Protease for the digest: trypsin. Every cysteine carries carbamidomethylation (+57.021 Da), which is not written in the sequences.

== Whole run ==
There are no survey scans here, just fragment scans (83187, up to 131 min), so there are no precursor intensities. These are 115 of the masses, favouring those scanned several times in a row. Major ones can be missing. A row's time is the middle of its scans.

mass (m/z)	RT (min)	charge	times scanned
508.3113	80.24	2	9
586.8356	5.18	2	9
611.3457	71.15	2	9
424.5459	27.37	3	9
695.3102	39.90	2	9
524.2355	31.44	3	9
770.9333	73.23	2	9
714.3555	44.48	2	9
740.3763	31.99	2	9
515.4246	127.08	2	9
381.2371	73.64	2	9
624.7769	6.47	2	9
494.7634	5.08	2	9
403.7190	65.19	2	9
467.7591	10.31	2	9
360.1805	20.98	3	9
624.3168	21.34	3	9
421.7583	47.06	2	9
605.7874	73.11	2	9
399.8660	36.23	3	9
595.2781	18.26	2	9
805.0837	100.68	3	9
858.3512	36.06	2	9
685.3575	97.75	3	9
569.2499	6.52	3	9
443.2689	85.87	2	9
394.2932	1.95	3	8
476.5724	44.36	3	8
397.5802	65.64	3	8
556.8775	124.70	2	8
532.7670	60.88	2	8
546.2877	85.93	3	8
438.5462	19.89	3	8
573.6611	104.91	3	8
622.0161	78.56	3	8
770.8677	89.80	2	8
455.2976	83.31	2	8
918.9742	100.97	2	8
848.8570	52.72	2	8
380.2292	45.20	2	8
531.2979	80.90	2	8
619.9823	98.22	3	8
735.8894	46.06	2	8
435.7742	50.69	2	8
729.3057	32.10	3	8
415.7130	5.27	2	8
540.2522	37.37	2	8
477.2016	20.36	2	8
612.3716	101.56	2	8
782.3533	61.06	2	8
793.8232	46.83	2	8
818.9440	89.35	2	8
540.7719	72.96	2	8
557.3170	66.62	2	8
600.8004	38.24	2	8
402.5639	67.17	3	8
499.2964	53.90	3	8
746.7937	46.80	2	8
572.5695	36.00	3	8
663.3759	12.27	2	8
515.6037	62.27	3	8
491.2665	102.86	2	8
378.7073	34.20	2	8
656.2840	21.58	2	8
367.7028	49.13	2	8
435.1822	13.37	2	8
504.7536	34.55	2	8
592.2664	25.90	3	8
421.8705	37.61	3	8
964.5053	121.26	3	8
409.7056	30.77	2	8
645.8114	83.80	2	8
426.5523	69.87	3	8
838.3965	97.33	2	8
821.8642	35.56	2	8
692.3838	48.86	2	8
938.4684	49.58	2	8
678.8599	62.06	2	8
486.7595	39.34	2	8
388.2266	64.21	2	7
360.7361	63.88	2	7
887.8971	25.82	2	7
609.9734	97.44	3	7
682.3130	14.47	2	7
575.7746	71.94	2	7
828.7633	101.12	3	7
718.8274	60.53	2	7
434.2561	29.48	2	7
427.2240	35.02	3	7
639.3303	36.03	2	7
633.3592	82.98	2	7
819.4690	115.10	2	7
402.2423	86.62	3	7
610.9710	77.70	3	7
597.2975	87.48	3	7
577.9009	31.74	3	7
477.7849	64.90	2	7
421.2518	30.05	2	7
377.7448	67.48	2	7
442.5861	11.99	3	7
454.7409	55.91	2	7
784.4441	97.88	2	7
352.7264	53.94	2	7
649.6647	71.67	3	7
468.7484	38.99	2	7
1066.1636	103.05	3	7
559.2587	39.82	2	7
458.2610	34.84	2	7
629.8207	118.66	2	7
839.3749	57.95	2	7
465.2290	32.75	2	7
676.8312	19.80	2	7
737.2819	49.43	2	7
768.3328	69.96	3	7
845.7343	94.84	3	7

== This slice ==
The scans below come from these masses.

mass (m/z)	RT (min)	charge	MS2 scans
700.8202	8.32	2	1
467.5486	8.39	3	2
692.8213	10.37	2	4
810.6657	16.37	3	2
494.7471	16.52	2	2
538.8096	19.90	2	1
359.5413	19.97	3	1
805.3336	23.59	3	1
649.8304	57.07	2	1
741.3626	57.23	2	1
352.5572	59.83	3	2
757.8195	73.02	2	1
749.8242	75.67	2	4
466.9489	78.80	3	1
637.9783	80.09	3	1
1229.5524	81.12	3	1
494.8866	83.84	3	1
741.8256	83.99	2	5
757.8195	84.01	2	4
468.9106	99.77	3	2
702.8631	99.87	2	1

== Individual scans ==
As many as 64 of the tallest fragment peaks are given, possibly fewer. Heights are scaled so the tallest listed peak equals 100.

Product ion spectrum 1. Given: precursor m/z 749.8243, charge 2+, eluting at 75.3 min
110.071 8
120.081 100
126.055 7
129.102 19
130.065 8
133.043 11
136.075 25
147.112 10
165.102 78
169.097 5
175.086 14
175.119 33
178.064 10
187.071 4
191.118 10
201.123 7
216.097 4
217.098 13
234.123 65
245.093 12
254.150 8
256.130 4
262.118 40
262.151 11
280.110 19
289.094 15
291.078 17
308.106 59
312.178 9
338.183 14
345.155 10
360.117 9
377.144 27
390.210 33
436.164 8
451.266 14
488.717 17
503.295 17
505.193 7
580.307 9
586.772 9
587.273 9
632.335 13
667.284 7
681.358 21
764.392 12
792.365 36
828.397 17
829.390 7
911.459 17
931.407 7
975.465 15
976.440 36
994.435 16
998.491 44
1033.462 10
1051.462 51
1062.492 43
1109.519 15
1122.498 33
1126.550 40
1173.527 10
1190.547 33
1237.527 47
Peak annotations:
| m/z | ion |
|---|---|
| 175.119 | y(1)+ +R |
| 262.151 | y(2)+ +S |
| 390.210 | y(4)+ +GA |
| 503.295 | y(5)+ +I |
| 632.335 | y(6)+ +E |
| 792.365 | y(7)+ +C |
| 994.435 | y(8)+ +W[Oxidation] |
| 1051.462 | y(9)+ +G |
| 1122.498 | y(10)+ +A |
| 1237.527 | y(11)+ +D |
| 262.118 | b(2)+ +NF |
| 377.144 | b(3)+ +D |
| 488.717 | y(8)-H2O++ |
| 245.093 | b(2)-NH3+ |
| 360.117 | b(3)-NH3+ |
| 234.123 | a(2)+ |
| 187.071 | DA internal |
| 216.097 | GAS internal |
| 120.081 | immonium F |
| 133.043 | immonium C(cam) |
Ranked matches: {"NFDAGW[Oxidation]CEIGASR": 0.90}

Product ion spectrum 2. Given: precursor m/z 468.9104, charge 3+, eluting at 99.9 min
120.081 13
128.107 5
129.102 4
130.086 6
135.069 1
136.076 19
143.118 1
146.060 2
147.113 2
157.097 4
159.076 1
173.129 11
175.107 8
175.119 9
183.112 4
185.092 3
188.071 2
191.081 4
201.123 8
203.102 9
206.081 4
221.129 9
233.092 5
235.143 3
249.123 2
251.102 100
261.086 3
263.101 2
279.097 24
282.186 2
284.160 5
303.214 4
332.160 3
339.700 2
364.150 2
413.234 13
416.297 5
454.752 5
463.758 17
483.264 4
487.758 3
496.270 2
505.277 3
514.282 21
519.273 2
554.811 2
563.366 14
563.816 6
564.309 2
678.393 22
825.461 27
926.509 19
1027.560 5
Peak annotations:
| m/z | ion |
|---|---|
| 175.119 | y(1)+ +R |
| 303.214 | y(2)+ +K |
| 416.297 | y(3)+ +L |
| 563.366 | y(4)+ +F |
| 282.186 | y(4)++ |
| 678.393 | y(5)+ +D |
| 339.700 | y(5)++ |
| 825.461 | y(6)+ +F |
| 413.234 | y(6)++ |
| 926.509 | y(7)+ +T |
| 463.758 | y(7)++ |
| 1027.560 | y(8)+ +T |
| 514.282 | y(8)++ |
| 563.816 | y(9)++ +V |
| 279.097 | b(2)+ +DY |
| 454.752 | y(7)-H2O++ |
| 505.277 | y(8)-H2O++ |
| 554.811 | y(9)-H2O++ |
| 261.086 | b(2)-H2O+ |
| 251.102 | a(2)+ |
| 173.129 | VT-CO internal |
| 175.107 | TT-CO internal |
| 183.112 | VT-H2O internal |
| 185.092 | TT-H2O internal |
| 201.123 | VT internal |
| 203.102 | TT internal |
| 221.129 | TF-CO internal |
| 249.123 | TF internal |
| 263.101 | FD internal |
| 364.150 | TFD internal |
| 120.081 | immonium F |
| 136.076 | immonium Y |
Ranked matches: {"DYVTTFDFLKR": 0.99}

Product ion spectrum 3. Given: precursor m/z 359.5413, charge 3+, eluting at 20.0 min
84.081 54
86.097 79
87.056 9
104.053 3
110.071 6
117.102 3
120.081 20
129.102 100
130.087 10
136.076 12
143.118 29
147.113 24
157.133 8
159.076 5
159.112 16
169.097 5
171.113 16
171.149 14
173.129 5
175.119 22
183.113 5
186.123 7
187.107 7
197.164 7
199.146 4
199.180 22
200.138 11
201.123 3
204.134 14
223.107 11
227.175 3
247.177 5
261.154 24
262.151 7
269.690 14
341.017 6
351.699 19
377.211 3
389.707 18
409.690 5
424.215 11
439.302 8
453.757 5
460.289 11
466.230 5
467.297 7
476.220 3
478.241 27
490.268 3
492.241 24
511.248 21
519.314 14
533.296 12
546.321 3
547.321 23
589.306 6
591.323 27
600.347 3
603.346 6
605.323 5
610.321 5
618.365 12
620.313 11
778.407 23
Peak annotations:
| m/z | ion |
|---|---|
| 147.113 | y(1)+ +K |
| 204.134 | y(2)+ +G |
| 261.154 | y(3)+ +G |
| 424.215 | y(4)+ +Y |
| 511.248 | y(5)+ +S |
| 610.321 | y(6)+ +V |
| 778.407 | y(8)+ +PA |
| 389.707 | y(8)++ |
| 453.757 | y(9)++ +K |
| 171.113 | b(2)+ +VA |
| 467.297 | b(5)+ +KPA |
| 129.102 | y(1)-H2O+ |
| 130.087 | y(1)-NH3+ |
| 186.123 | y(2)-H2O+ |
| 187.107 | y(2)-NH3+ |
| 143.118 | a(2)+ |
| 439.302 | a(5)+ |
| 84.081 | immonium K-NH3 |
| 136.076 | immonium Y |
Ranked matches: {"VAKPAVSYGGK": 0.99}

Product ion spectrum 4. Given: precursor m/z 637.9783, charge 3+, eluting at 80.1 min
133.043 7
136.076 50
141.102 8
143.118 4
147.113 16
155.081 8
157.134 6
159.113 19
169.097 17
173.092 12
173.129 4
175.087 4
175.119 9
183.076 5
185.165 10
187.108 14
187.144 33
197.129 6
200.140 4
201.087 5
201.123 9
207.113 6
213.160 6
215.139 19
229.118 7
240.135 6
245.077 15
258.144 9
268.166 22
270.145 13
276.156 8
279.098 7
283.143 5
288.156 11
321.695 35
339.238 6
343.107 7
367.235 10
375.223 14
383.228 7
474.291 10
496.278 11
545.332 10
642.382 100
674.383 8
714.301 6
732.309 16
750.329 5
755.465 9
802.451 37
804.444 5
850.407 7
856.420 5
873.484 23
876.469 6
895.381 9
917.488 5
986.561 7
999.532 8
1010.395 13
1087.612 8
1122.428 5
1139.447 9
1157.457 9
Peak annotations:
| m/z | ion |
|---|---|
| 147.113 | y(1)+ +K |
| 276.156 | y(2)+ +E |
| 375.223 | y(3)+ +V |
| 474.291 | y(4)+ +V |
| 545.332 | y(5)+ +A |
| 642.382 | y(6)+ +P |
| 321.695 | y(6)++ |
| 755.465 | y(7)+ +L |
| 999.532 | y(9)+ +DE |
| 856.420 | y(14)++ |
| 201.087 | b(2)+ +EA |
| 750.329 | b(6)+ |
| 1157.457 | b(9)+ +YDE |
| 258.144 | y(2)-H2O+ |
| 183.076 | b(2)-H2O+ |
| 343.107 | b(3)-H2O+ |
| 732.309 | b(6)-H2O+ |
| 895.381 | b(7)-H2O+ |
| 1010.395 | b(8)-H2O+ |
| 1139.447 | b(9)-H2O+ |
| 173.092 | a(2)+ |
| 141.102 | PA-CO internal |
| 169.097 | PA internal |
| 201.123 | VE-CO internal |
| 229.118 | VE internal |
| 245.077 | DE internal |
| 268.166 | PAV internal |
| 279.098 | YD internal |
| 367.235 | PAVV internal |
| 496.278 | PAVVE internal |
| 133.043 | immonium C(cam) |
| 136.076 | immonium Y |
Ranked matches: {"EACNKFYDELPAVVEK": 0.99}

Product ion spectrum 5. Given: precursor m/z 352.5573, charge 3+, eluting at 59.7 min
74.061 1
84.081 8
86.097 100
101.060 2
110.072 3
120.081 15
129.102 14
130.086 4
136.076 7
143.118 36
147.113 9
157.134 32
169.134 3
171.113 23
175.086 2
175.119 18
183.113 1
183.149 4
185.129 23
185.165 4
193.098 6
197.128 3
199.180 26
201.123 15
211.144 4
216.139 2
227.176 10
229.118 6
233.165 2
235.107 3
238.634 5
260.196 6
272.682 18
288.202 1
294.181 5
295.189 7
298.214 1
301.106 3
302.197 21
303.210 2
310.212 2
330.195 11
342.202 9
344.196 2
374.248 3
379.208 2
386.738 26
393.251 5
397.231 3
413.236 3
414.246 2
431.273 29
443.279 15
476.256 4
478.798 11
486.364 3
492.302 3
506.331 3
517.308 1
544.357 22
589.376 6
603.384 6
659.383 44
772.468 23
Peak annotations:
| m/z | ion |
|---|---|
| 175.119 | y(1)+ +R |
| 374.248 | y(3)+ +AK |
| 431.273 | y(4)+ +G |
| 216.139 | y(4)++ |
| 544.357 | y(5)+ +L |
| 272.682 | y(5)++ |
| 659.383 | y(6)+ +D |
| 330.195 | y(6)++ |
| 772.468 | y(7)+ +L |
| 386.738 | y(7)++ |
| 443.279 | y(8)++ +L |
| 478.798 | y(9)++ +A |
| 171.113 | b(2)+ +VA |
| 414.246 | y(4)-NH3+ |
| 143.118 | a(2)+ |
| 157.134 | AL-CO internal |
| 185.129 | AL internal |
| 199.180 | LL-CO internal |
| 201.123 | LD-CO internal |
| 227.176 | LL internal |
| 229.118 | LD internal |
| 298.214 | ALL internal |
| 342.202 | LLD internal |
| 413.236 | ALLD internal |
| 84.081 | immonium K-NH3 |
| 86.097 | immonium L/I |
Ranked matches: {"VALLDLGAKR": 0.99}

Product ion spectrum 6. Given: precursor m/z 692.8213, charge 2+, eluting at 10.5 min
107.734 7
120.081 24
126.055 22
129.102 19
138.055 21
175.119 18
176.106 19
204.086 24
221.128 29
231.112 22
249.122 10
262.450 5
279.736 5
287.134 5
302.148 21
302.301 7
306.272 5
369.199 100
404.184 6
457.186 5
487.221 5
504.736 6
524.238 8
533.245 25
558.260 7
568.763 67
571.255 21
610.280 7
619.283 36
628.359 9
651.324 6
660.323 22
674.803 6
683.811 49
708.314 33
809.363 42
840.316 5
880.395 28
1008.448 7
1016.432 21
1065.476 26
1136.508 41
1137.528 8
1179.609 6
Peak annotations:
| m/z | ion |
|---|---|
| 175.119 | y(1)+ +R |
| 369.199 | y(3)+ +HG |
| 571.255 | y(5)+ +SD |
| 708.314 | y(6)+ +H |
| 809.363 | y(7)+ +T |
| 880.395 | y(8)+ +A |
| 1008.448 | y(10)+ +GA |
| 504.736 | y(10)++ |
| 1065.476 | y(11)+ +G |
| 533.245 | y(11)++ |
| 1136.508 | y(12)+ +A |
| 568.763 | y(12)++ |
| 619.283 | y(13)++ +T |
| 249.122 | b(2)+ +FT |
| 1016.432 | b(11)+ |
| 524.238 | y(11)-H2O++ |
| 610.280 | y(13)-H2O++ |
| 231.112 | b(2)-H2O+ |
| 302.148 | b(3)-H2O+ |
| 487.221 | b(6)-H2O+ |
| 558.260 | b(7)-H2O+ |
| 221.128 | a(2)+ |
| 683.811 | p-H2O++ |
| 287.134 | TAGG internal |
| 120.081 | immonium F |
Ranked matches: {"FTAGGAATHSDHGR": 0.99}

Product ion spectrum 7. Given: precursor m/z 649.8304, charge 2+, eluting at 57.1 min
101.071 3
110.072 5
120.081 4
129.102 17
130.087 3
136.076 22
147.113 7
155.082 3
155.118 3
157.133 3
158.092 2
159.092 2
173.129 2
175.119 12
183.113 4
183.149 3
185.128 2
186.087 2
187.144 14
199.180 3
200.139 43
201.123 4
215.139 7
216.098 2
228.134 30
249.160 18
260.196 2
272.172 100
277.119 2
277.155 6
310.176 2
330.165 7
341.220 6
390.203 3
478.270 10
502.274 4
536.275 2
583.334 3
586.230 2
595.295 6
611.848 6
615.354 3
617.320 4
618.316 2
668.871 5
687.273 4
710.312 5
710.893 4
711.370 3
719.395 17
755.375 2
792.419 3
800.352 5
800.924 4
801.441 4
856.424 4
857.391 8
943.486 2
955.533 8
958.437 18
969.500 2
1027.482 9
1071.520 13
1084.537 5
Peak annotations:
| m/z | ion |
|---|---|
| 175.119 | y(1)+ +R |
| 272.172 | y(2)+ +P |
| 595.295 | y(5)+ +AHD |
| 857.391 | y(7)+ +FD |
| 958.437 | y(8)+ +T |
| 1071.520 | y(9)+ +I |
| 228.134 | b(2)+ +NI |
| 341.220 | b(3)+ +I |
| 1027.482 | b(9)+ |
| 158.092 | y(1)-NH3+ |
| 200.139 | a(2)+ |
| 187.144 | IT-CO internal |
| 215.139 | IT internal |
| 110.072 | immonium H |
| 120.081 | immonium F |
Ranked matches: {"NIITFDAHDPR": 0.99}

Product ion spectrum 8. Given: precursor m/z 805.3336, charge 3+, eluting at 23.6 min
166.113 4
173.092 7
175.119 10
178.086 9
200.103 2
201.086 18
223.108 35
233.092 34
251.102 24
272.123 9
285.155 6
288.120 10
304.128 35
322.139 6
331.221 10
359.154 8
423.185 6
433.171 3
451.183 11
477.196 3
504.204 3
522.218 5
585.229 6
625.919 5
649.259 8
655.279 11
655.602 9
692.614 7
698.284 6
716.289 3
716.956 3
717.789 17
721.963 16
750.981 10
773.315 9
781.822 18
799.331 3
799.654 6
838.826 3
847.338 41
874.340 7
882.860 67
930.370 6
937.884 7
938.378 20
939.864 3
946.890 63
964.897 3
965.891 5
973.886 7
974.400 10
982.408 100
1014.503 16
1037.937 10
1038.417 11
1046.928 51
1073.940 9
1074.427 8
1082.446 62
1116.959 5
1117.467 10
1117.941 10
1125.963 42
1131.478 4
Peak annotations:
| m/z | ion |
|---|---|
| 175.119 | y(1)+ +R |
| 331.221 | y(2)+ +R |
| 166.113 | y(2)++ |
| 585.229 | y(8)++ |
| 649.259 | y(9)++ +Q |
| 717.789 | y(10)++ +H |
| 781.822 | y(11)++ +Q |
| 847.338 | y(12)++ +M |
| 882.860 | y(13)++ +A |
| 946.890 | y(14)++ +Q |
| 982.408 | y(15)++ +A |
| 1046.928 | y(16)++ +E |
| 698.284 | y(16)+++ |
| 1082.446 | y(17)++ +A |
| 721.963 | y(17)+++ |
| 1125.963 | y(18)++ +S |
| 750.981 | y(18)+++ |
| 251.102 | b(2)+ +YS |
| 322.139 | b(3)+ +A |
| 451.183 | b(4)+ +E |
| 522.218 | b(5)+ +A |
| 1117.467 | b(10)+ |
| 773.315 | y(11)-NH3++ |
| 838.826 | y(12)-NH3++ |
| 874.340 | y(13)-NH3++ |
| 937.884 | y(14)-H2O++ |
| 938.378 | y(14)-NH3++ |
| 973.886 | y(15)-NH3++ |
| 1038.417 | y(16)-NH3++ |
| 1073.940 | y(17)-NH3++ |
| 1116.959 | y(18)-H2O++ |
| 233.092 | b(2)-H2O+ |
| 304.128 | b(3)-H2O+ |
| 433.171 | b(4)-H2O+ |
| 504.204 | b(5)-H2O+ |
| 223.108 | a(2)+ |
| 423.185 | a(4)+ |
| 799.331 | p-H2O+++ |
| 799.654 | p-NH3+++ |
| 173.092 | AE-CO internal |
| 200.103 | AQ internal |
| 201.086 | AE internal |
| 272.123 | AEA internal |
| 288.120 | SAE internal |
| 359.154 | SAEA internal |
Ranked matches: {"YSAEAQAMQHQCTCCQERR": 0.99}

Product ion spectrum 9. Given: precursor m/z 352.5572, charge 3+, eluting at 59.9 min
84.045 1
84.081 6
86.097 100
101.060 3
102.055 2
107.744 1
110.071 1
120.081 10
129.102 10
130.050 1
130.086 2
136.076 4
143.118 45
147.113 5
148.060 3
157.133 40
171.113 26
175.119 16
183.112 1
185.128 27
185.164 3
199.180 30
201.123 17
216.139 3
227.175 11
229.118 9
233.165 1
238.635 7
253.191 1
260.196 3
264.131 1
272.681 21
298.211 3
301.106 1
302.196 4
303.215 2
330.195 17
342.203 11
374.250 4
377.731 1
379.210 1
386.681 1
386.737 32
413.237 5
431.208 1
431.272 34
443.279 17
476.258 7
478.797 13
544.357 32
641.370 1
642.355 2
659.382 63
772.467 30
The same precursor as scan 5 and at about the same time. Shared peaks include that scan's y(5)+, y(5)++, y(6)+, y(6)++, y(7)+, y(7)++, y(8)++ and y(9)++.
Peak annotations:
| m/z | ion |
|---|---|
| 175.119 | y(1)+ +R |
| 303.215 | y(2)+ +K |
| 374.250 | y(3)+ +A |
| 431.272 | y(4)+ +G |
| 216.139 | y(4)++ |
| 544.357 | y(5)+ +L |
| 272.681 | y(5)++ |
| 659.382 | y(6)+ +D |
| 330.195 | y(6)++ |
| 772.467 | y(7)+ +L |
| 386.737 | y(7)++ |
| 443.279 | y(8)++ +L |
| 478.797 | y(9)++ +A |
| 171.113 | b(2)+ +VA |
| 641.370 | y(6)-H2O+ |
| 642.355 | y(6)-NH3+ |
| 377.731 | y(7)-H2O++ |
| 143.118 | a(2)+ |
| 157.133 | AL-CO internal |
| 185.128 | AL internal |
| 199.180 | LL-CO internal |
| 201.123 | LD-CO internal |
| 227.175 | LL internal |
| 229.118 | LD internal |
| 298.211 | ALL internal |
| 342.203 | LLD internal |
| 413.237 | ALLD internal |
| 84.081 | immonium K-NH3 |
| 86.097 | immonium L/I |
Ranked matches: {"VALLDLGAKR": 0.99}

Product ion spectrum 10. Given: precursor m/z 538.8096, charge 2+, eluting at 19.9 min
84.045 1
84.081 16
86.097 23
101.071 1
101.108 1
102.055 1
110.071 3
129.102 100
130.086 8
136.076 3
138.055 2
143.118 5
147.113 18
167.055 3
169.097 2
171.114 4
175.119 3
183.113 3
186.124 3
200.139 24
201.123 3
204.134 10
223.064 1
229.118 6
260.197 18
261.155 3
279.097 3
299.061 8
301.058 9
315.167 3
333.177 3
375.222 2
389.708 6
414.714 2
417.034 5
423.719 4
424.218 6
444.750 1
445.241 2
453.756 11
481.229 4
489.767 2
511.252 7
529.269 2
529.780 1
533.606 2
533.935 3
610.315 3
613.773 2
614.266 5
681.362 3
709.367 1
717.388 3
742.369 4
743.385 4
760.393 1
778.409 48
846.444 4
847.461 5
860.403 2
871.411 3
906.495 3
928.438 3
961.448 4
The same neutral mass as scan 3, at another charge and at about the same time. The peaks in common include scan 3's y(2)+, y(3)+, y(4)+, y(5)+, y(6)+, y(8)+, y(8)++ and y(9)++.
Peak annotations:
| m/z | ion |
|---|---|
| 147.113 | y(1)+ +K |
| 204.134 | y(2)+ +G |
| 261.155 | y(3)+ +G |
| 424.218 | y(4)+ +Y |
| 511.252 | y(5)+ +S |
| 610.315 | y(6)+ +V |
| 681.362 | y(7)+ +A |
| 778.409 | y(8)+ +P |
| 389.708 | y(8)++ |
| 906.495 | y(9)+ +K |
| 453.756 | y(9)++ |
| 171.114 | b(2)+ +VA |
| 129.102 | y(1)-H2O+ |
| 130.086 | y(1)-NH3+ |
| 186.124 | y(2)-H2O+ |
| 760.393 | y(8)-H2O+ |
| 444.750 | y(9)-H2O++ |
| 445.241 | y(9)-NH3++ |
| 143.118 | a(2)+ |
| 84.081 | immonium K-NH3 |
| 101.108 | immonium K |
| 136.076 | immonium Y |
Ranked matches: {"VAKPAVSYGGK": 0.99}
Likely co-fragmented peptide: LDELRDEGK, 2+, precursor 537.77. Ions: b(2)+ 229.118, y(3)+ 333.177, y(6)+ 717.388, b(6)+ 742.369, b(7)+ 871.411, b(8)+ 928.438

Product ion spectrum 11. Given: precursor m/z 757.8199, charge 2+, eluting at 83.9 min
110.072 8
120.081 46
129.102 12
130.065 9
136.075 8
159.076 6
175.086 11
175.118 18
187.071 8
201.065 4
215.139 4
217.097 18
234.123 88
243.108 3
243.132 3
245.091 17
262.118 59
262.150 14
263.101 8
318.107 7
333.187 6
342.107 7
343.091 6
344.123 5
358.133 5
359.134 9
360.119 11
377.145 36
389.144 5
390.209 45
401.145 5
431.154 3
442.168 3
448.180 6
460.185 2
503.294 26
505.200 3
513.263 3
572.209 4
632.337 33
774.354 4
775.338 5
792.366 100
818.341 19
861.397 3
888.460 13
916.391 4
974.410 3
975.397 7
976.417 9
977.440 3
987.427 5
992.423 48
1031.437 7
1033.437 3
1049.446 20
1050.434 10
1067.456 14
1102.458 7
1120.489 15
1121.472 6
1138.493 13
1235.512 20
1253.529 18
Against scan 1, the neutral mass is about 15.99 Da heavier. Recurring here: scan 1's b(2)+, b(3)+, y(1)+, y(2)+, y(4)+, y(5)+, y(6)+ and y(7)+. Shifted by that mass: scan 1's y(9)+ to 1067.456, y(10)+ to 1138.493, y(11)+ to 1253.529.
Peak annotations:
| m/z | ion |
|---|---|
| 175.118 | y(1)+ +R |
| 262.150 | y(2)+ +S |
| 333.187 | y(3)+ +A |
| 390.209 | y(4)+ +G |
| 503.294 | y(5)+ +I |
| 632.337 | y(6)+ +E |
| 792.366 | y(7)+ +C |
| 1067.456 | y(9)+ +GW[Dioxidation] |
| 1138.493 | y(10)+ +A |
| 1253.529 | y(11)+ +D |
| 262.118 | b(2)+ +NF |
| 377.145 | b(3)+ +D |
| 448.180 | b(4)+ +A |
| 505.200 | b(5)+ +G |
| 774.354 | y(7)-H2O+ |
| 775.338 | y(7)-NH3+ |
| 992.423 | y(8)-H2O+ |
| 1049.446 | y(9)-H2O+ |
| 1050.434 | y(9)-NH3+ |
| 1120.489 | y(10)-H2O+ |
| 1121.472 | y(10)-NH3+ |
| 1235.512 | y(11)-H2O+ |
| 245.091 | b(2)-NH3+ |
| 359.134 | b(3)-H2O+ |
| 360.119 | b(3)-NH3+ |
| 431.154 | b(4)-NH3+ |
| 234.123 | a(2)+ |
| 159.076 | AS internal |
| 187.071 | DA internal |
| 215.139 | EI-CO internal |
| 243.132 | EI internal |
| 263.101 | FD internal |
| 460.185 | CEIG internal |
| 120.081 | immonium F |
Ranked matches: {"NFDAGW[Dioxidation]CEIGASR": 0.90}

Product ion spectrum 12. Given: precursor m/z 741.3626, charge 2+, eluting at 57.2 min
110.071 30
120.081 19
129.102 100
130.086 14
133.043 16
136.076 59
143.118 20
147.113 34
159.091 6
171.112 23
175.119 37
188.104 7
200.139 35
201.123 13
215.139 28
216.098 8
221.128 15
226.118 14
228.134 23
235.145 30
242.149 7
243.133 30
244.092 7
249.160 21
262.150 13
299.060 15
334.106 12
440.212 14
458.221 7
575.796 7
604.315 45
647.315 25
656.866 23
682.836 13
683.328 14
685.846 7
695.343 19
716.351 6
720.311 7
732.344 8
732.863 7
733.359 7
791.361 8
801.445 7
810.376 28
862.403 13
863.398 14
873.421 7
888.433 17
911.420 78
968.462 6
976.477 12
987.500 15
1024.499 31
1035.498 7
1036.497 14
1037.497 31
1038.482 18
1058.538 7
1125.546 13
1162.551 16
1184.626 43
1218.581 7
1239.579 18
Peak annotations:
| m/z | ion |
|---|---|
| 175.119 | y(1)+ +R |
| 262.150 | y(2)+ +S |
| 695.343 | y(6)+ |
| 810.376 | y(7)+ +D |
| 911.420 | y(8)+ +T |
| 1024.499 | y(9)+ +L |
| 1125.546 | y(10)+ +T |
| 1239.579 | y(11)+ +N |
| 243.133 | b(2)+ +LE |
| 458.221 | b(4)+ +NT |
| 440.212 | b(4)-H2O+ |
| 215.139 | a(2)+ |
| 136.076 | immonium Y |
Ranked matches: {"LENTLTDNGYVSR": 0.99}

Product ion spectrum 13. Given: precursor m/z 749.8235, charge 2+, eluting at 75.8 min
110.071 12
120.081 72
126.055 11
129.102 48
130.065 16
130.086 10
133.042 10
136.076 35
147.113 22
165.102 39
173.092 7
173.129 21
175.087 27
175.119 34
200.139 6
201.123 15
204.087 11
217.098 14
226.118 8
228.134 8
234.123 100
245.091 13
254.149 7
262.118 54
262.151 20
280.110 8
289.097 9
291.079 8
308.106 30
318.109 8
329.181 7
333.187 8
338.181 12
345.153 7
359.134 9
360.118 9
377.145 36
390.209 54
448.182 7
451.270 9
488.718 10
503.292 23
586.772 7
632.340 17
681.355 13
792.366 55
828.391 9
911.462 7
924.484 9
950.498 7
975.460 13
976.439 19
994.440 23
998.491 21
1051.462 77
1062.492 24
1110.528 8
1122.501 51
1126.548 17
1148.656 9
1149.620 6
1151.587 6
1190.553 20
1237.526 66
The same precursor as scan 1. Recurring here: scan 1's y(4)+, y(5)+, y(6)+, y(7)+, y(8)+, y(9)+, y(10)+ and y(11)+.
Peak annotations:
| m/z | ion |
|---|---|
| 175.119 | y(1)+ +R |
| 262.151 | y(2)+ +S |
| 333.187 | y(3)+ +A |
| 390.209 | y(4)+ +G |
| 503.292 | y(5)+ +I |
| 632.340 | y(6)+ +E |
| 792.366 | y(7)+ +C |
| 994.440 | y(8)+ +W[Oxidation] |
| 1051.462 | y(9)+ +G |
| 1122.501 | y(10)+ +A |
| 1237.526 | y(11)+ +D |
| 262.118 | b(2)+ +NF |
| 377.145 | b(3)+ +D |
| 448.182 | b(4)+ +A |
| 976.439 | y(8)-H2O+ |
| 488.718 | y(8)-H2O++ |
| 245.091 | b(2)-NH3+ |
| 359.134 | b(3)-H2O+ |
| 360.118 | b(3)-NH3+ |
| 234.123 | a(2)+ |
| 329.181 | IGAS internal |
| 120.081 | immonium F |
| 133.042 | immonium C(cam) |
Ranked matches: {"NFDAGW[Oxidation]CEIGASR": 0.90}

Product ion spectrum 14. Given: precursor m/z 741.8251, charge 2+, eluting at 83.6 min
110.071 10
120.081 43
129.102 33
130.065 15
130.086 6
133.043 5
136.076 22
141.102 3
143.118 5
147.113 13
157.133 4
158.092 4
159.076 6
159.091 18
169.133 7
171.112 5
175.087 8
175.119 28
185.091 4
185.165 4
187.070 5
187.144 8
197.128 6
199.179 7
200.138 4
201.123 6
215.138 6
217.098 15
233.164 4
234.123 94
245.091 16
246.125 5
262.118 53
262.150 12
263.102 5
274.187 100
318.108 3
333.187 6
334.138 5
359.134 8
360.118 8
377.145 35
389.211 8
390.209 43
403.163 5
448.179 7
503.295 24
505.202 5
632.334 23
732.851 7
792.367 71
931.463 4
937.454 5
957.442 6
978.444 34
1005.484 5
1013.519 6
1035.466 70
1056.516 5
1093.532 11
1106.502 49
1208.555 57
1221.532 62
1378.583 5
Relative to scan 13, this peptide measures about 16.00 Da lighter. Shared peaks include scan 13's b(4)+, y(1)+, y(2)+, y(3)+, y(4)+, y(5)+, y(6)+ and y(7)+. Shifted by that mass: scan 13's y(8)+ to 978.444, y(9)+ to 1035.466, y(10)+ to 1106.502, y(11)+ to 1221.532.
Peak annotations:
| m/z | ion |
|---|---|
| 175.119 | y(1)+ +R |
| 262.150 | y(2)+ +S |
| 333.187 | y(3)+ +A |
| 390.209 | y(4)+ +G |
| 503.295 | y(5)+ +I |
| 632.334 | y(6)+ +E |
| 792.367 | y(7)+ +C |
| 978.444 | y(8)+ +W |
| 1035.466 | y(9)+ +G |
| 1106.502 | y(10)+ +A |
| 1221.532 | y(11)+ +D |
| 262.118 | b(2)+ +NF |
| 377.145 | b(3)+ +D |
| 448.179 | b(4)+ +A |
| 505.202 | b(5)+ +G |
| 158.092 | y(1)-NH3+ |
| 245.091 | b(2)-NH3+ |
| 359.134 | b(3)-H2O+ |
| 360.118 | b(3)-NH3+ |
| 234.123 | a(2)+ |
| 143.118 | IG-CO internal |
| 159.076 | AS internal |
| 171.112 | IG internal |
| 187.070 | DA internal |
| 263.102 | FD internal |
| 334.138 | FDA internal |
| 403.163 | CEI internal |
| 120.081 | immonium F |
| 133.043 | immonium C(cam) |
| 159.091 | immonium W |
Ranked matches: {"NFDAGWCEIGASR": 0.99}

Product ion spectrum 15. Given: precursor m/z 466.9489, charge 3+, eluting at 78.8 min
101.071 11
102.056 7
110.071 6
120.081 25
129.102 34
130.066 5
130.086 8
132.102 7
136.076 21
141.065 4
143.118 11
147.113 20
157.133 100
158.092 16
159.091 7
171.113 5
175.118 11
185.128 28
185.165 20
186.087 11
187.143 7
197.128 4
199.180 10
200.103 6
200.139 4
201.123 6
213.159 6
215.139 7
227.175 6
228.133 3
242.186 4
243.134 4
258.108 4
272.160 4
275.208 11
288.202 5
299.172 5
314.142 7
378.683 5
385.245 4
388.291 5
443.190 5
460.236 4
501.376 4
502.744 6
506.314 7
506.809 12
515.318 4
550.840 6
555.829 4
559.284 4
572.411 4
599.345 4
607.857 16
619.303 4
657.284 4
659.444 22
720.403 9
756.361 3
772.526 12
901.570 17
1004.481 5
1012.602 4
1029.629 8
Peak annotations:
| m/z | ion |
|---|---|
| 147.113 | y(1)+ +K |
| 275.208 | y(2)+ +K |
| 388.291 | y(3)+ +I |
| 501.376 | y(4)+ +L |
| 572.411 | y(5)+ +A |
| 659.444 | y(6)+ +S |
| 772.526 | y(7)+ +I |
| 901.570 | y(8)+ +E |
| 1029.629 | y(9)+ +Q |
| 515.318 | y(9)++ |
| 550.840 | y(10)++ +A |
| 607.857 | y(11)++ +N |
| 185.128 | b(2)+ +AI |
| 299.172 | b(3)+ +N |
| 129.102 | y(1)-H2O+ |
| 130.086 | y(1)-NH3+ |
| 1012.602 | y(9)-NH3+ |
| 506.314 | y(9)-H2O++ |
| 506.809 | y(9)-NH3++ |
| 599.345 | y(11)-NH3++ |
| 157.133 | a(2)+ |
| 158.092 | NA-CO internal |
| 186.087 | NA internal |
| 199.180 | LI-CO internal |
| 200.103 | AQ internal |
| 200.139 | IN-CO internal |
| 201.123 | IS internal |
| 215.139 | EI-CO internal |
| 227.175 | LI internal |
| 228.133 | IN internal |
| 242.186 | IK internal |
| 243.134 | EI internal |
| 258.108 | QE internal |
| 272.160 | ISA internal |
| 385.245 | ISAL internal |
| 443.190 | NAQE internal |
| 101.071 | immonium Q |
| 102.056 | immonium E |
Ranked matches: {"AINAQEISALIKK": 0.99}

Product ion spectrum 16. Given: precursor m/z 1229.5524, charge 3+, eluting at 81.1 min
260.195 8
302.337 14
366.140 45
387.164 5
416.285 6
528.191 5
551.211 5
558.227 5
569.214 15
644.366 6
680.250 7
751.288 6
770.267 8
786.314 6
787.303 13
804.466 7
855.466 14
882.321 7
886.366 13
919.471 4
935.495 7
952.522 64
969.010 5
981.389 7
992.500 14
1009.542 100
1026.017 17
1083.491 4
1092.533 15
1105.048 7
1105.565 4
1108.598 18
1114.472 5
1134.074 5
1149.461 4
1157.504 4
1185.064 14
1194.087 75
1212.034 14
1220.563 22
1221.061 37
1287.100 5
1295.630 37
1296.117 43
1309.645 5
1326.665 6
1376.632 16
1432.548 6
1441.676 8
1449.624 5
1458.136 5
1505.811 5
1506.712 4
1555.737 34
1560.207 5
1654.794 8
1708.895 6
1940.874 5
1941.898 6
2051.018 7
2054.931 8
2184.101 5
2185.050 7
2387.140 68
Peak annotations: none
Ranked matches: no peptide assigned

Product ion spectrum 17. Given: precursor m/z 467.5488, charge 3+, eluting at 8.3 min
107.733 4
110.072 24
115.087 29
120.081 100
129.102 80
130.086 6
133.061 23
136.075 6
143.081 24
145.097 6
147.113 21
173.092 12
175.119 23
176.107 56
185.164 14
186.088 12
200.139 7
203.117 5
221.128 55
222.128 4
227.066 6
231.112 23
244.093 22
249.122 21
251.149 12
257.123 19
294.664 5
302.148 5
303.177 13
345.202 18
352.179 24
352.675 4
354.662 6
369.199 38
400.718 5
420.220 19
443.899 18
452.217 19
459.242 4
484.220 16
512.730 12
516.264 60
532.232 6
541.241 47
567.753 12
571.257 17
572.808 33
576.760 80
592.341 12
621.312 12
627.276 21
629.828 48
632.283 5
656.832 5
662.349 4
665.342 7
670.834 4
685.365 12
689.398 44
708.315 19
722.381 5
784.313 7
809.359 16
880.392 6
Peak annotations: none
Ranked matches: unknown

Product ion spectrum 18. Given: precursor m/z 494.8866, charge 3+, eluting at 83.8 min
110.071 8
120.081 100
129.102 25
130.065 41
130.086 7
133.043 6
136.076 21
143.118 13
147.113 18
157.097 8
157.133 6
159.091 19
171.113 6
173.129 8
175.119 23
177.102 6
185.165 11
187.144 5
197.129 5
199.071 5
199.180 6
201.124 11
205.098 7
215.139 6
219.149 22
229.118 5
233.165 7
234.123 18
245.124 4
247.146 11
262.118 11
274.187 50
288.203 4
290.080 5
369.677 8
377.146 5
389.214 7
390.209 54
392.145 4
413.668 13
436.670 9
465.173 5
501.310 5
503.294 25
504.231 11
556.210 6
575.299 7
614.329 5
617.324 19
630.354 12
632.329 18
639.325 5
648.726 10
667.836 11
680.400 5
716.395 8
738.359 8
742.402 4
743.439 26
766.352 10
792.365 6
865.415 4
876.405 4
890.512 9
Same neutral mass as scan 14, at another charge and at about the same time. Recurring here: scan 14's b(2)+, b(3)+, y(1)+, y(4)+, y(5)+, y(6)+ and y(7)+.
Peak annotations:
| m/z | ion |
|---|---|
| 175.119 | y(1)+ +R |
| 390.209 | y(4)+ +GAS |
| 503.294 | y(5)+ +I |
| 632.329 | y(6)+ +E |
| 792.365 | y(7)+ +C |
| 262.118 | b(2)+ +NF |
| 377.146 | b(3)+ +D |
| 245.124 | y(2)-NH3+ |
| 614.329 | y(6)-H2O+ |
| 234.123 | a(2)+ |
| 120.081 | immonium F |
| 133.043 | immonium C(cam) |
| 159.091 | immonium W |
Ranked matches: {"NFDAGWCEIGASR": 0.99}

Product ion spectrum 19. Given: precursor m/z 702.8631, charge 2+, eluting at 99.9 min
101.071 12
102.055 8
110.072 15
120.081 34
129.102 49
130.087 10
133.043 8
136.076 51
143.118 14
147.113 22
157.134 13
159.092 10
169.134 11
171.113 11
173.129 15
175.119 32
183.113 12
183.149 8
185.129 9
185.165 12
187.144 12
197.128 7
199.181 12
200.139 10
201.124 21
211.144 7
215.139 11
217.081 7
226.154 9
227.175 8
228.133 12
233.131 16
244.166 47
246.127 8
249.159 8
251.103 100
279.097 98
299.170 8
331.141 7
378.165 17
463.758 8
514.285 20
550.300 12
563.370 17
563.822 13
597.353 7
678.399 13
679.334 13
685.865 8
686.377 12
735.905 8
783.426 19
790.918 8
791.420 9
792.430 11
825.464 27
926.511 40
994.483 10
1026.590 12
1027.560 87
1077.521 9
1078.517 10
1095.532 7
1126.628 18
Same neutral mass as scan 2, at another charge and at about the same time. The peaks in common include scan 2's y(4)+, y(5)+, y(6)+, y(7)+, y(7)++, y(8)+, y(8)++ and y(9)++.
Peak annotations:
| m/z | ion |
|---|---|
| 175.119 | y(1)+ +R |
| 563.370 | y(4)+ +FLK |
| 678.399 | y(5)+ +D |
| 825.464 | y(6)+ +F |
| 926.511 | y(7)+ +T |
| 463.758 | y(7)++ |
| 1027.560 | y(8)+ +T |
| 514.285 | y(8)++ |
| 1126.628 | y(9)+ +V |
| 563.822 | y(9)++ |
| 279.097 | b(2)+ +DY |
| 378.165 | b(3)+ +V |
| 251.103 | a(2)+ |
| 173.129 | VT-CO internal |
| 183.113 | VT-H2O internal |
| 201.124 | VT internal |
| 120.081 | immonium F |
| 136.076 | immonium Y |
Ranked matches: {"DYVTTFDFLKR": 0.99}

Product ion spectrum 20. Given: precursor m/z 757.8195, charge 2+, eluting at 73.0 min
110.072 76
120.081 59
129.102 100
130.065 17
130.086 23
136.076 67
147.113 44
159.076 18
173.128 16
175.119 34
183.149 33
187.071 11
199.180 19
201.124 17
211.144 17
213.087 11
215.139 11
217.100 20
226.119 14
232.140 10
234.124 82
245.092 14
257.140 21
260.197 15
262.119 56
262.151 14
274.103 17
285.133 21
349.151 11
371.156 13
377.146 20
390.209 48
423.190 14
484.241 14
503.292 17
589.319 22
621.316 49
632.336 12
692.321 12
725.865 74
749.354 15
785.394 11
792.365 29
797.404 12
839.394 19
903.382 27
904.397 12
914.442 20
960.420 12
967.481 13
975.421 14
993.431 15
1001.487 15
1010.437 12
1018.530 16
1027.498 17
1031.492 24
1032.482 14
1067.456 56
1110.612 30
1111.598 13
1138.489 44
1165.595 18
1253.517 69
Same precursor as scan 11, but 11 min earlier. Recurring here: scan 11's y(2)+, y(4)+, y(5)+, y(6)+, y(7)+, y(9)+, y(10)+ and y(11)+.
Peak annotations:
| m/z | ion |
|---|---|
| 175.119 | y(1)+ +R |
| 262.151 | y(2)+ +S |
| 390.209 | y(4)+ +GA |
| 503.292 | y(5)+ +I |
| 632.336 | y(6)+ +E |
| 792.365 | y(7)+ +C |
| 1010.437 | y(8)+ +W[Dioxidation] |
| 1067.456 | y(9)+ +G |
| 1138.489 | y(10)+ +A |
| 1253.517 | y(11)+ +D |
| 262.119 | b(2)+ +NF |
| 377.146 | b(3)+ +D |
| 245.092 | b(2)-NH3+ |
| 234.124 | a(2)+ |
| 349.151 | a(3)+ |
| 120.081 | immonium F |
Ranked matches: {"NFDAGW[Dioxidation]CEIGASR": 0.90}

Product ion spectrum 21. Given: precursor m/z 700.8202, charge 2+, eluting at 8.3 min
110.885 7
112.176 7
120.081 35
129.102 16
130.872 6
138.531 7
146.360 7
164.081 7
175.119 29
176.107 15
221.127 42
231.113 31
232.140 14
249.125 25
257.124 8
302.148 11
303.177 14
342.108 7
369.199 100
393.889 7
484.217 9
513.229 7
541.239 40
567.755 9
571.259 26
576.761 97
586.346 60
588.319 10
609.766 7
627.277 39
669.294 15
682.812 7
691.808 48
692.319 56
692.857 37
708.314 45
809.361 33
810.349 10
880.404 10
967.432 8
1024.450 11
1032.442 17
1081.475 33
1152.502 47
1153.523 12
Peak annotations: none
Ranked matches: no reliable match

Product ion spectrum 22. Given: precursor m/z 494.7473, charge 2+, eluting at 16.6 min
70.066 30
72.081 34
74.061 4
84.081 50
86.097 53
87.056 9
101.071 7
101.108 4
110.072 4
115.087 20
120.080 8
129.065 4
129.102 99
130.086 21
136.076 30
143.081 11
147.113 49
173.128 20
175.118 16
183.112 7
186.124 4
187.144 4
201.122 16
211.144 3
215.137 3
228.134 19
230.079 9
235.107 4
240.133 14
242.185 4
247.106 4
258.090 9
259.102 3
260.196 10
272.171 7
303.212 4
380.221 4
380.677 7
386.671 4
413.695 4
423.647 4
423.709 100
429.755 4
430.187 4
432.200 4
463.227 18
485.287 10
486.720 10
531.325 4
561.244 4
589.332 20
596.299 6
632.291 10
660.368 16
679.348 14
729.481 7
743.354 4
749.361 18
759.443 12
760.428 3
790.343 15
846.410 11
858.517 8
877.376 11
Peak annotations:
| m/z | ion |
|---|---|
| 147.113 | y(1)+ +K |
| 260.196 | y(2)+ +I |
| 589.332 | y(6)+ |
| 749.361 | y(7)+ +C |
| 846.410 | y(8)+ +P |
| 423.709 | y(8)++ |
| 143.081 | b(2)+ +AA |
| 240.133 | b(3)+ +P |
| 129.102 | y(1)-H2O+ |
| 130.086 | y(1)-NH3+ |
| 242.185 | y(2)-H2O+ |
| 115.087 | a(2)+ |
| 70.066 | immonium P |
| 74.061 | immonium T |
| 84.081 | immonium K-NH3 |
| 86.097 | immonium L/I |
| 87.056 | immonium N |
| 101.108 | immonium K |
Ranked matches: {"AAPCGTGNIK": 0.75, "something unlisted": 0.25}

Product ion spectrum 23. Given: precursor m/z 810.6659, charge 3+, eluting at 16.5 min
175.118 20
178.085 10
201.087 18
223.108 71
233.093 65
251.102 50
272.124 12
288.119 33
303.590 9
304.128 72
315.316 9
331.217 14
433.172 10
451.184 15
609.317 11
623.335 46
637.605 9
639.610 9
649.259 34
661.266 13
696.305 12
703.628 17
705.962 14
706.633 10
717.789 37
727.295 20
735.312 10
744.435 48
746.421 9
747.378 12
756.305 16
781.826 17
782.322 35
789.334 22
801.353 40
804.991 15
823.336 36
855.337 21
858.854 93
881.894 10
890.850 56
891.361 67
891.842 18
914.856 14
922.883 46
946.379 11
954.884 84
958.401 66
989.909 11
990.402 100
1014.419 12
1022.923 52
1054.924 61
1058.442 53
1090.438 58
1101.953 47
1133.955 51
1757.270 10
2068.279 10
Against scan 8, this peptide measures about 16.00 Da heavier. Shared peaks include scan 8's b(2)+, b(4)+, y(1)+, y(2)+, y(9)++, y(10)++ and y(11)++. Shifted by that mass, divided by the ion's charge: that scan's y(12)++ to 855.337, y(13)++ to 890.850, y(14)++ to 954.884, y(15)++ to 990.402, y(16)++ to 1054.924.
Peak annotations:
| m/z | ion |
|---|---|
| 175.118 | y(1)+ +R |
| 331.217 | y(2)+ +R |
| 649.259 | y(9)++ |
| 717.789 | y(10)++ +H |
| 781.826 | y(11)++ +Q |
| 855.337 | y(12)++ +M[Oxidation] |
| 890.850 | y(13)++ +A |
| 954.884 | y(14)++ +Q |
| 990.402 | y(15)++ +A |
| 1054.924 | y(16)++ +E |
| 1090.438 | y(17)++ +A |
| 727.295 | y(17)+++ |
| 1133.955 | y(18)++ +S |
| 756.305 | y(18)+++ |
| 251.102 | b(2)+ +YS |
| 451.184 | b(4)+ +AE |
| 891.361 | y(6)-NH3+ |
| 823.336 | y(12)-CH4SO++ |
| 858.854 | y(13)-CH4SO++ |
| 922.883 | y(14)-CH4SO++ |
| 946.379 | y(14)-NH3++ |
| 958.401 | y(15)-CH4SO++ |
| 1022.923 | y(16)-CH4SO++ |
| 1058.442 | y(17)-CH4SO++ |
| 1101.953 | y(18)-CH4SO++ |
| 233.093 | b(2)-H2O+ |
| 304.128 | b(3)-H2O+ |
| 433.172 | b(4)-H2O+ |
| 223.108 | a(2)+ |
| 789.334 | p-CH4SO+++ |
| 804.991 | p-NH3+++ |
| 201.087 | AE internal |
| 272.124 | AEA internal |
| 288.119 | SAE internal |
Ranked matches: {"YSAEAQAM[Oxidation]QHQCTCCQERR": 0.99}

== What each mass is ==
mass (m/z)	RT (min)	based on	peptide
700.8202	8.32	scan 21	unassigned
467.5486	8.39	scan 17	unassigned
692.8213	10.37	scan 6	FTAGGAATHSDHGR
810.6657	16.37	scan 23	YSAEAQAM[Oxidation]QHQCTCCQERR
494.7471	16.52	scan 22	AAPCGTGNIK (uncertain)
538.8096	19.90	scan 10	VAKPAVSYGGK
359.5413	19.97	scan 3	VAKPAVSYGGK
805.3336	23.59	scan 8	YSAEAQAMQHQCTCCQERR
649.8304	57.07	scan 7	NIITFDAHDPR
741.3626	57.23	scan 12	LENTLTDNGYVSR
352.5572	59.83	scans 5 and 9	VALLDLGAKR
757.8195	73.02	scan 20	NFDAGW[Dioxidation]CEIGASR
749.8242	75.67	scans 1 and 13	NFDAGW[Oxidation]CEIGASR
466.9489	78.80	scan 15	AINAQEISALIKK
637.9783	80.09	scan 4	EACNKFYDELPAVVEK
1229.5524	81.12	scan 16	unassigned
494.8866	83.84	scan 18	NFDAGWCEIGASR
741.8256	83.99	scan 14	NFDAGWCEIGASR
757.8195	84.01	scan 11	NFDAGW[Dioxidation]CEIGASR
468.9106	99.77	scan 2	DYVTTFDFLKR
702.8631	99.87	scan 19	DYVTTFDFLKR